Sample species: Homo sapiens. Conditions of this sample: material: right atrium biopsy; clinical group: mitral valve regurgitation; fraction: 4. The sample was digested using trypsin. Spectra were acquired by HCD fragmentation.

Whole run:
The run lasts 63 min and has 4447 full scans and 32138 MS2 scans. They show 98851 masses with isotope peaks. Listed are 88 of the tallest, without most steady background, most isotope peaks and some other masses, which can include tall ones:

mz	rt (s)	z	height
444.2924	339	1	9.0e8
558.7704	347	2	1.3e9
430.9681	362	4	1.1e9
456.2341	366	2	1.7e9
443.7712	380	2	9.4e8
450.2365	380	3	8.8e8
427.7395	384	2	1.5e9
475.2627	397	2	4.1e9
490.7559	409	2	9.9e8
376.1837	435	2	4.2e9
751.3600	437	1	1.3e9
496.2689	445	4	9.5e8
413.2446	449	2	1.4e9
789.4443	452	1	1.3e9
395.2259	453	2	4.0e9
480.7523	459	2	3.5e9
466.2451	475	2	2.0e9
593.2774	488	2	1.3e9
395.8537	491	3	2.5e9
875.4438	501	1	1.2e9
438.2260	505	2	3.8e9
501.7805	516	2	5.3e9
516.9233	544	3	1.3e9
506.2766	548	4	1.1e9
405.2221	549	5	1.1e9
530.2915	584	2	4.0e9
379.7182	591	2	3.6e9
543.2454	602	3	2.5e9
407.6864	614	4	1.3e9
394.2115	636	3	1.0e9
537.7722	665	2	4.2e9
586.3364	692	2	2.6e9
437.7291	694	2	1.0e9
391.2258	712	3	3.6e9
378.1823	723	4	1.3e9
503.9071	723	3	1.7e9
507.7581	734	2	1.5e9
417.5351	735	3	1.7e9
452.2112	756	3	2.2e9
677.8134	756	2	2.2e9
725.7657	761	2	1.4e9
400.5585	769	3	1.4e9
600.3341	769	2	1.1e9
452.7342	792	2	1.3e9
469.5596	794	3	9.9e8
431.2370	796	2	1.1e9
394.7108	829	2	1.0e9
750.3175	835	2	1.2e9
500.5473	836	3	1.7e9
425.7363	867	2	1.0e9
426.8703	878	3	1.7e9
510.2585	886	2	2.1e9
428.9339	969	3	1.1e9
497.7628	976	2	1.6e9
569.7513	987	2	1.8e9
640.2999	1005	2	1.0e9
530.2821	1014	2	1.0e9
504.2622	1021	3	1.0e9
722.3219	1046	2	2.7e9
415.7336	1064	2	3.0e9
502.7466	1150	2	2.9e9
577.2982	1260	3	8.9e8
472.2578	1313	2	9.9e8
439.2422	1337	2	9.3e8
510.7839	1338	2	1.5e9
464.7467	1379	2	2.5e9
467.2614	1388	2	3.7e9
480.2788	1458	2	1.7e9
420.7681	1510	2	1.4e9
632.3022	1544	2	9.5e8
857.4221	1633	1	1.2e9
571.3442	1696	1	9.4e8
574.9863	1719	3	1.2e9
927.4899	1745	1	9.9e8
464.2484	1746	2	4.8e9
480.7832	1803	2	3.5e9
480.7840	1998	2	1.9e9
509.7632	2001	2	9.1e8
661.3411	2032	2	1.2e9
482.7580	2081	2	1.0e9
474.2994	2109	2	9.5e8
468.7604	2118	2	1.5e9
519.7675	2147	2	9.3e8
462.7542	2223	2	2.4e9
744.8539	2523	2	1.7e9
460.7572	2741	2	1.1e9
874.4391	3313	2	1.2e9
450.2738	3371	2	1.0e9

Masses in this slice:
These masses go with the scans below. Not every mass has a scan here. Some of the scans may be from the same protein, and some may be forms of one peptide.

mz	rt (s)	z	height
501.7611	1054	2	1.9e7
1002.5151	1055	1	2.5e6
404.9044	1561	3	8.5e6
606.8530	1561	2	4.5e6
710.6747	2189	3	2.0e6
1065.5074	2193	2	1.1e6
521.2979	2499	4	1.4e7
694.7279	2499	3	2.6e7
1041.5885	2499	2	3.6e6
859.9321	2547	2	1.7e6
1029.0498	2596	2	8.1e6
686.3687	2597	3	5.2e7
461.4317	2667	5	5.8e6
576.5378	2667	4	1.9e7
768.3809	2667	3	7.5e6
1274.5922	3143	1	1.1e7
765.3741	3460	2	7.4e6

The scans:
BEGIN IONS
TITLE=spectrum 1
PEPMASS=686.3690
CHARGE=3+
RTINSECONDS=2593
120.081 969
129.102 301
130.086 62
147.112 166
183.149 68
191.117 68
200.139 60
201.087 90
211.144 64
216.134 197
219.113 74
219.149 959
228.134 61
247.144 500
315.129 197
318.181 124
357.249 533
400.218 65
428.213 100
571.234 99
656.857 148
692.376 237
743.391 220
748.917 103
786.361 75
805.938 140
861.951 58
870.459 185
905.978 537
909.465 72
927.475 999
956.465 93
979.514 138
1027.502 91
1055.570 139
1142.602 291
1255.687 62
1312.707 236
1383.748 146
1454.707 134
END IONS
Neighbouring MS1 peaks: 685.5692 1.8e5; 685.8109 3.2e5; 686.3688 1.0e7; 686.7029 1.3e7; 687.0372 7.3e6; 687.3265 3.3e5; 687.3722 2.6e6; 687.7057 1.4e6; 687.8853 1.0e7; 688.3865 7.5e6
Proposed peptide: VFAENLAGLSKPSPSSDPIK - secure
Peak annotations: 120.081 immonium F; 129.102 y1-18; 130.086 y1-17; 147.112 y1; 183.149 int PI-28; 191.117 int FA-28; 200.139 int NL-28; 201.087 int AE; 211.144 int PI; 216.134 int SK; 219.113 int FA; 219.149 a2; 228.134 int NL; 247.144 b2; 315.129 int AEN; 318.181 b3; 357.249 y3; 400.218 int SKPS; 428.213 int AENL; 571.234 int PSPSSD; 656.857 y13^2; 692.376 y14^2; 743.391 y7; 748.917 y15^2; 805.938 y16^2; 861.951 y17-17^2; 870.459 y17^2; 905.978 y18^2; 909.465 y9-18; 927.475 y9; 979.514 y19^2; 1055.570 y10; 1142.602 y11; 1255.687 y12; 1312.707 y13; 1383.748 y14

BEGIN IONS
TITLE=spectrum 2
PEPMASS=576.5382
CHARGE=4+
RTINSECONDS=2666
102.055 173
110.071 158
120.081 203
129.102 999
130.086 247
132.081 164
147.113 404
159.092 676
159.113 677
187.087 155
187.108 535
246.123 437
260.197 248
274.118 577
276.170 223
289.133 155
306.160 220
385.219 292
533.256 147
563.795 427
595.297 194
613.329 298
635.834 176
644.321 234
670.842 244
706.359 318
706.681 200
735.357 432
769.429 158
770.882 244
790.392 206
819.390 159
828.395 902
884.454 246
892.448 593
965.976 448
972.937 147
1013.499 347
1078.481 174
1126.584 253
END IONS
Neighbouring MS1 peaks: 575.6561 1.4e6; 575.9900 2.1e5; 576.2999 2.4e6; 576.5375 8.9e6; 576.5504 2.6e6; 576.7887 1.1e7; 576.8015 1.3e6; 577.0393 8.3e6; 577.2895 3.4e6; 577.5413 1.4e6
Proposed peptide: VSWFKDEADVLEDDRTHIK - secure
Peak annotations: 102.055 immonium E; 110.071 immonium H; 120.081 immonium F; 129.102 y1-18; 130.086 y1-17; 147.113 y1; 159.092 immonium W; 159.113 a2; 187.108 b2; 246.123 int SW-28; 260.197 y2; 274.118 int SW; 276.170 int FK; 385.219 y6^2; 563.795 y9^2; 595.297 y15^3; 613.329 y10^2; 644.321 y16^3; 670.842 y11^2; 706.359 y12^2; 735.357 y18^3; 769.429 y6; 770.882 y13^2; 819.390 y14-18^2; 828.395 y14^2; 884.454 y7; 892.448 y15^2; 965.976 y16^2; 1013.499 y8; 1078.481 b9; 1126.584 y9

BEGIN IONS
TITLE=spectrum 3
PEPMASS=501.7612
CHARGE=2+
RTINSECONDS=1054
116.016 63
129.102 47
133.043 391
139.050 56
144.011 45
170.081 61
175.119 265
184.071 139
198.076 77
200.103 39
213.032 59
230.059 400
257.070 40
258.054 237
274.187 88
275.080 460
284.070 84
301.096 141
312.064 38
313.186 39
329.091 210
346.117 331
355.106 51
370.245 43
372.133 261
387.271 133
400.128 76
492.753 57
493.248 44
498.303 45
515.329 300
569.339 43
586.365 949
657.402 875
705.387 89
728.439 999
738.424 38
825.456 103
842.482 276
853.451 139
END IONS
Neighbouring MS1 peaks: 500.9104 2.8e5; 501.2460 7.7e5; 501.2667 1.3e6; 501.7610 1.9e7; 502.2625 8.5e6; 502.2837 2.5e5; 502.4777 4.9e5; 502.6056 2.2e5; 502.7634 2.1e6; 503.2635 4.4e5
Proposed peptide: C(+57.02)NAAAQLVR - secure
Peak annotations: 133.043 a1; 175.119 y1; 200.103 int AQ; 257.070 b2-18; 258.054 b2-17; 274.187 y2; 275.080 b2; 313.186 int AQL; 329.091 b3-17; 346.117 b3; 370.245 y3-17; 387.271 y3; 400.128 b4-17; 492.753 prec-18^2; 493.248 prec-17^2; 498.303 y4-17; 515.329 y4; 569.339 y5-17; 586.365 y5; 657.402 y6; 728.439 y7; 825.456 y8-17; 842.482 y8

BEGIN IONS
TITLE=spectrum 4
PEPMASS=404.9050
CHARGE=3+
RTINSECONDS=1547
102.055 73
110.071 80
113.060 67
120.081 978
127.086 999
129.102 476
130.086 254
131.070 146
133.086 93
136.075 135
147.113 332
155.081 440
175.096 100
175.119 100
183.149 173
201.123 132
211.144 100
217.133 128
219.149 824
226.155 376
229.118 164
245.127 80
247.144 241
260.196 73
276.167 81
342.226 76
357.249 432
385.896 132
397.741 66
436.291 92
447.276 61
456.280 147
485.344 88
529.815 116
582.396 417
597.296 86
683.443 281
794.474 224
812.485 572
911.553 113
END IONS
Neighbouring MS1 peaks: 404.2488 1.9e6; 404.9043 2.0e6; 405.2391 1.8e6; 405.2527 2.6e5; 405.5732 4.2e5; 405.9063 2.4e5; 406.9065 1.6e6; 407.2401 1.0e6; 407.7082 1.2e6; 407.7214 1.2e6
Proposed peptide: GPFVETPKPIK - secure
Peak annotations: 102.055 immonium E; 120.081 immonium F; 127.086 a2; 129.102 y1-18; 130.086 y1-17; 147.113 y1; 155.081 b2; 183.149 int PI-28; 201.123 int VE-28; 211.144 int PI; 217.133 int PF-28; 219.149 int FV-28; 226.155 int PK; 229.118 int VE; 245.127 int PF; 247.144 int FV; 260.196 y2; 342.226 y6^2; 357.249 y3; 385.896 y10^3; 397.741 y7-18^2; 436.291 int PKPI; 447.276 y8-18^2; 456.280 y8^2; 485.344 y4; 529.815 y9^2; 582.396 y5; 683.443 y6; 794.474 y7-18; 812.485 y7; 911.553 y8

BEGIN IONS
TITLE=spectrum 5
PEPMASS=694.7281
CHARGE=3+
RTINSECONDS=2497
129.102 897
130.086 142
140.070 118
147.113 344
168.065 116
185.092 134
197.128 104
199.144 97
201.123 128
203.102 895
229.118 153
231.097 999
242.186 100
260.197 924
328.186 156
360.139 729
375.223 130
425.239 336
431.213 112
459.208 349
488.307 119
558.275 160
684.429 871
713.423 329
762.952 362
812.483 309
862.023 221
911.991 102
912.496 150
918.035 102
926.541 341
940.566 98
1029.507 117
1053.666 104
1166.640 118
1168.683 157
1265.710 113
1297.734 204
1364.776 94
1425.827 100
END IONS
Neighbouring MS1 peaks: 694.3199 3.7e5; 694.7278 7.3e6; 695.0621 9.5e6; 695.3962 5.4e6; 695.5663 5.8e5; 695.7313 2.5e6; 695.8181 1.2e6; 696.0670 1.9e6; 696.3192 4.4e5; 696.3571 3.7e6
Proposed peptide: TEEVVVKEDLQKPVLDLK - secure
Peak annotations: 129.102 y1-18; 130.086 y1-17; 147.113 y1; 197.128 int PV; 199.144 int VV; 201.123 int EV-28; 203.102 a2; 229.118 int EV; 231.097 b2; 242.186 y2-18; 260.197 y2; 328.186 int EVV; 360.139 b3; 375.223 y3; 425.239 int PVLD; 431.213 a4; 459.208 b4; 488.307 y4; 558.275 b5; 684.429 y6; 713.423 y12^2; 762.952 y13^2; 812.483 y14^2; 862.023 y15^2; 911.991 b16^2; 912.496 b16^2 M+1; 918.035 y16-17^2; 926.541 y16^2; 1029.507 b9; 1053.666 y9; 1168.683 y10; 1297.734 y11; 1425.827 y12

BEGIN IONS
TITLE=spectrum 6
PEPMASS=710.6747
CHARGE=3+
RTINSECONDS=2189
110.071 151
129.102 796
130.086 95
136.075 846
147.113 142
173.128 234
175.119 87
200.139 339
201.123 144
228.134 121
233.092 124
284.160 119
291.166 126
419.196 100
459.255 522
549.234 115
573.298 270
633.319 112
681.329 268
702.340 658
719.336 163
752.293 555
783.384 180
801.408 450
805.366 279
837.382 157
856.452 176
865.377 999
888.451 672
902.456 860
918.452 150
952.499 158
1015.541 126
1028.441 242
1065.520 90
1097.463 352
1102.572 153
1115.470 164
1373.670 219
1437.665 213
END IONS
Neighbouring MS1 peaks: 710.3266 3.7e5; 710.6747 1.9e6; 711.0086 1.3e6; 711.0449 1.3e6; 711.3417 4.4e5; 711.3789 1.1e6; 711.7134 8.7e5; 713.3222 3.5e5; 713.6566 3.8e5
Proposed peptide: NAAHEDGGIYSLTVENPAGSK - secure
Peak annotations: 110.071 immonium H; 129.102 y1-18; 130.086 y1-17; 136.075 immonium Y; 147.113 y1; 173.128 int SL-28; 201.123 int SL; 291.166 y3; 459.255 y5; 549.234 b11-18^2; 573.298 y6; 633.319 y12^2; 702.340 y7; 752.293 b8; 801.408 y8; 837.382 a9; 865.377 b9; 902.456 y9; 1015.541 y10; 1028.441 b10; 1097.463 b11-18; 1102.572 y11; 1115.470 b11
Probable co-eluting peptide: NLKPIKPM(+15.99)QFLGDEETVR (3+, m/z 711.04): 175.119 y1; 228.134 b2; 805.366 y7; 918.452 y8; 1065.520 y9; 1437.665 y12

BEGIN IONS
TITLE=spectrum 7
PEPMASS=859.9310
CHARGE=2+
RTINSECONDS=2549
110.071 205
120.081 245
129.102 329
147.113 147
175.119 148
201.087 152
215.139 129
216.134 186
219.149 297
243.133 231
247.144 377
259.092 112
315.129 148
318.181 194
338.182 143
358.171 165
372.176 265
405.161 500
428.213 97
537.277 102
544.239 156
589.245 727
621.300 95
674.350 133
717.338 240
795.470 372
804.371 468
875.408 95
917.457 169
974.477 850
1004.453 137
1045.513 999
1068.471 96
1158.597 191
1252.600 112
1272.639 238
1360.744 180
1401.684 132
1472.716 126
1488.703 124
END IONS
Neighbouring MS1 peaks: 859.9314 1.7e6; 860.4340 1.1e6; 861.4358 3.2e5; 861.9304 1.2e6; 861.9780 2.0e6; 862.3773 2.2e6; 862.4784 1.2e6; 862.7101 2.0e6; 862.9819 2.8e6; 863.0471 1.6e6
Relative to scan 1, the neutral mass is about 338.24 Da lighter. The peaks in common include scan 1's b2 and b3. Moved by the same mass: that scan's y7 to 405.161 (y4 here), y9 to 589.245 (y6 here), y10 to 717.338 (y7 here), y11 to 804.371 (y8 here), y12 to 917.457 (y9 here).
Proposed peptide: VFAENLAGLSKPSPSSD - secure
Peak annotations: 120.081 immonium F; 201.087 int AE; 216.134 int SK; 219.149 a2; 247.144 b2; 315.129 int AEN; 318.181 b3; 405.161 y4; 428.213 int AENL; 544.239 b5-17; 589.245 y6; 674.350 b6; 717.338 y7; 804.371 y8; 917.457 y9; 974.477 y10; 1045.513 y11; 1158.597 y12; 1272.639 y13; 1401.684 y14; 1472.716 y15

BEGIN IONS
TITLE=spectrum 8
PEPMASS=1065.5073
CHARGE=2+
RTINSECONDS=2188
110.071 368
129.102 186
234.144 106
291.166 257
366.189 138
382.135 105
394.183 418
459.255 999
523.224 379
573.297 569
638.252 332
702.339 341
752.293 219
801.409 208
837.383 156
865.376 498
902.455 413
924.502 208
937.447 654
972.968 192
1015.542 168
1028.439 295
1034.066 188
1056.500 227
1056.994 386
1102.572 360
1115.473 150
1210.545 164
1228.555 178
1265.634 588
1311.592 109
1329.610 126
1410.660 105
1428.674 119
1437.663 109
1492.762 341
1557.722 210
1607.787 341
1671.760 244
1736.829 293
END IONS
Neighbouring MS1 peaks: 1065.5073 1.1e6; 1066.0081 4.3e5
Same neutral mass as scan 6, at another charge and at about the same time. The peaks in common include scan 6's y3, y5, y6, y7, y8, y9, y10 and y11.
Proposed peptide: NAAHEDGGIYSLTVENPAGSK - secure
Peak annotations: 110.071 immonium H; 129.102 y1-18; 234.144 y2; 291.166 y3; 366.189 a4; 382.135 int HED; 394.183 b4; 459.255 y5; 523.224 b5; 573.297 y6; 638.252 b6; 702.339 y7; 752.293 b8; 801.409 y8; 837.383 a9; 865.376 b9; 902.455 y9; 937.447 y18^2; 972.968 y19^2; 1015.542 y10; 1028.439 b10; 1056.500 prec-18^2; 1056.994 prec-17^2; 1102.572 y11; 1115.473 b11; 1210.545 b12-18; 1228.555 b12; 1265.634 y12; 1311.592 b13-18; 1329.610 b13; 1410.660 b14-18; 1428.674 b14; 1492.762 y15; 1557.722 b15; 1607.787 y16; 1671.760 b16; 1736.829 y17

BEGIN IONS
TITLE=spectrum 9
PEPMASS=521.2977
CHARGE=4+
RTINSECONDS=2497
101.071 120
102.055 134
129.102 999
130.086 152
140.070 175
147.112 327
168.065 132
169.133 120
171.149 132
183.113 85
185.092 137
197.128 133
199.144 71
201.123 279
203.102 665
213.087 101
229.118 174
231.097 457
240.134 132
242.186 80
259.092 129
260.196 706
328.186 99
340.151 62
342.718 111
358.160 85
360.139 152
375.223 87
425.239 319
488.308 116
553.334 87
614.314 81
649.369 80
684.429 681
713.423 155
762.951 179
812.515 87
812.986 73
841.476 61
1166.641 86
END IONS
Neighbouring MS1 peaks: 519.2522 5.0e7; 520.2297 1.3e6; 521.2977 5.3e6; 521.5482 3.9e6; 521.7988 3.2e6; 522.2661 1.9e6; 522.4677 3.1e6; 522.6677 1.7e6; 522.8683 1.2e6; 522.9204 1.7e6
Same neutral mass as scan 5, in a different charge state and at about the same time. Shared peaks include that scan's b3, y1, y2, y3, y4, y6, y12^2 and y13^2.
Proposed peptide: TEEVVVKEDLQKPVLDLK - secure
Peak annotations: 101.071 immonium Q; 102.055 immonium E; 129.102 y1-18; 130.086 y1-17; 147.112 y1; 169.133 int PV-28; 171.149 int VV-28; 197.128 int PV; 199.144 int VV; 201.123 int EV-28; 203.102 a2; 213.087 b2-18; 229.118 int EV; 231.097 b2; 242.186 y2-18; 259.092 int EE; 260.196 y2; 328.186 int EVV; 340.151 int EEV-18; 342.718 y6^2; 358.160 int EEV; 360.139 b3; 375.223 y3; 425.239 int PVLD; 488.308 y4; 649.369 y11^2; 684.429 y6; 713.423 y12^2; 762.951 y13^2; 812.515 y7

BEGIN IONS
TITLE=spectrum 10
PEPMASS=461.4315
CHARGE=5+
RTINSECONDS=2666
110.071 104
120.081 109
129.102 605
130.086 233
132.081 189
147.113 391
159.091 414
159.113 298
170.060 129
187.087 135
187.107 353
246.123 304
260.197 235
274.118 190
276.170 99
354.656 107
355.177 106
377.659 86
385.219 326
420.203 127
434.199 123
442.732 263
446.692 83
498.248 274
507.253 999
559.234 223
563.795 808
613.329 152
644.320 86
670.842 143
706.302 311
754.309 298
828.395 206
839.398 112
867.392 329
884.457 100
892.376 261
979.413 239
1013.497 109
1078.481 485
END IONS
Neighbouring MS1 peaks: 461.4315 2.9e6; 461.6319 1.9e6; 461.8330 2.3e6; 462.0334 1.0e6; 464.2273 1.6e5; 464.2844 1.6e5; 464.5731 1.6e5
The same neutral mass as scan 2, at another charge and at about the same time. The peaks in common include that scan's y6^2, y7, y8, y9^2, y10^2, y11^2, y14^2 and y16^3.
Proposed peptide: VSWFKDEADVLEDDRTHIK - secure
Peak annotations: 110.071 immonium H; 120.081 immonium F; 129.102 y1-18; 130.086 y1-17; 147.113 y1; 159.091 immonium W; 159.113 a2; 187.107 b2; 246.123 int SW-28; 260.197 y2; 274.118 int SW; 276.170 int FK; 355.177 b3-18; 385.219 y6^2; 442.732 y7^2; 498.248 y8-18^2; 507.253 y8^2; 563.795 y9^2; 613.329 y10^2; 644.320 y16^3; 670.842 y11^2; 828.395 y14^2; 884.457 y7; 1013.497 y8; 1078.481 b9

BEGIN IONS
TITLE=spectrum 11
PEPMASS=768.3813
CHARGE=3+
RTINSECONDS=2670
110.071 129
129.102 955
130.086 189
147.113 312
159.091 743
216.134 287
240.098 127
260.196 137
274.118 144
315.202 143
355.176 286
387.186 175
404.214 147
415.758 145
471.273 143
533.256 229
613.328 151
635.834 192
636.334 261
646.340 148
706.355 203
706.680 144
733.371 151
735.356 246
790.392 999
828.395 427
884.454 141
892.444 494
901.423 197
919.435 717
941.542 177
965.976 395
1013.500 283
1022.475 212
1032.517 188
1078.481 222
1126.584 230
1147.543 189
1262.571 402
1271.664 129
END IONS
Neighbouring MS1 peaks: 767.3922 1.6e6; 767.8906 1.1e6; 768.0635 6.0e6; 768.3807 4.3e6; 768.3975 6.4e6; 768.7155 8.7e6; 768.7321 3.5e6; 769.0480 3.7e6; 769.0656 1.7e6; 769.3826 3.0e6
Same neutral mass as scan 10, in a different charge state and at about the same time. Shared peaks include that scan's b9, y1, y2, y7, y8, y10^2 and y14^2.
Proposed peptide: VSWFKDEADVLEDDRTHIK - secure
Peak annotations: 110.071 immonium H; 129.102 y1-18; 130.086 y1-17; 147.113 y1; 159.091 immonium W; 260.196 y2; 274.118 int SW; 355.176 b3-18; 613.328 y10^2; 706.355 y12^2; 735.356 y18^3; 828.395 y14^2; 884.454 y7; 892.444 y15^2; 965.976 y16^2; 1013.500 y8; 1022.475 b17^2; 1078.481 b9; 1126.584 y9
Probable co-eluting peptide: SKVKLEQQVDDLEGSLEQEK (3+, m/z 768.06): 216.134 b2; 315.202 b3; 404.214 y3; 533.256 y4; 646.340 y5; 733.371 y6; 790.392 y7; 919.435 y8; 941.542 b8; 1032.517 y9; 1147.543 y10; 1262.571 y11

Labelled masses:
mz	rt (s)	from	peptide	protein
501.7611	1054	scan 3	C(+57.02)NAAAQLVR	TTN
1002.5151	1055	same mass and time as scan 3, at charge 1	C(+57.02)NAAAQLVR	TTN
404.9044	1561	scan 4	GPFVETPKPIK	TTN
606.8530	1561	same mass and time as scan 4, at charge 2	GPFVETPKPIK	TTN
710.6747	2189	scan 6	NAAHEDGGIYSLTVENPAGSK	TTN
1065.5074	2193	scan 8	NAAHEDGGIYSLTVENPAGSK	TTN
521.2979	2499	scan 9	TEEVVVKEDLQKPVLDLK	TTN
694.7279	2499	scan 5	TEEVVVKEDLQKPVLDLK	TTN
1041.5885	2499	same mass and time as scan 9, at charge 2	TEEVVVKEDLQKPVLDLK	TTN
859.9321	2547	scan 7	VFAENLAGLSKPSPSSD	TTN
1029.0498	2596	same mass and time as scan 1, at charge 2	VFAENLAGLSKPSPSSDPIK	TTN
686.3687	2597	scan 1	VFAENLAGLSKPSPSSDPIK	TTN
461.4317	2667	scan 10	VSWFKDEADVLEDDRTHIK	TTN
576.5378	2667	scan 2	VSWFKDEADVLEDDRTHIK	TTN
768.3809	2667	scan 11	VSWFKDEADVLEDDRTHIK	TTN
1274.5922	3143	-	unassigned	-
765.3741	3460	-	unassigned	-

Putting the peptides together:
- Scans 1, 2, 3, 4, 5, 6, 7, 8, 9, 10 and 11: 7 peptides of Titin (TTN, Q8WZ42). These scans cover residues 17777-17795, 18205-18225, 18319-18329, 18704-18723, 19116-19133 and 19478-19486 of its 34350 residues.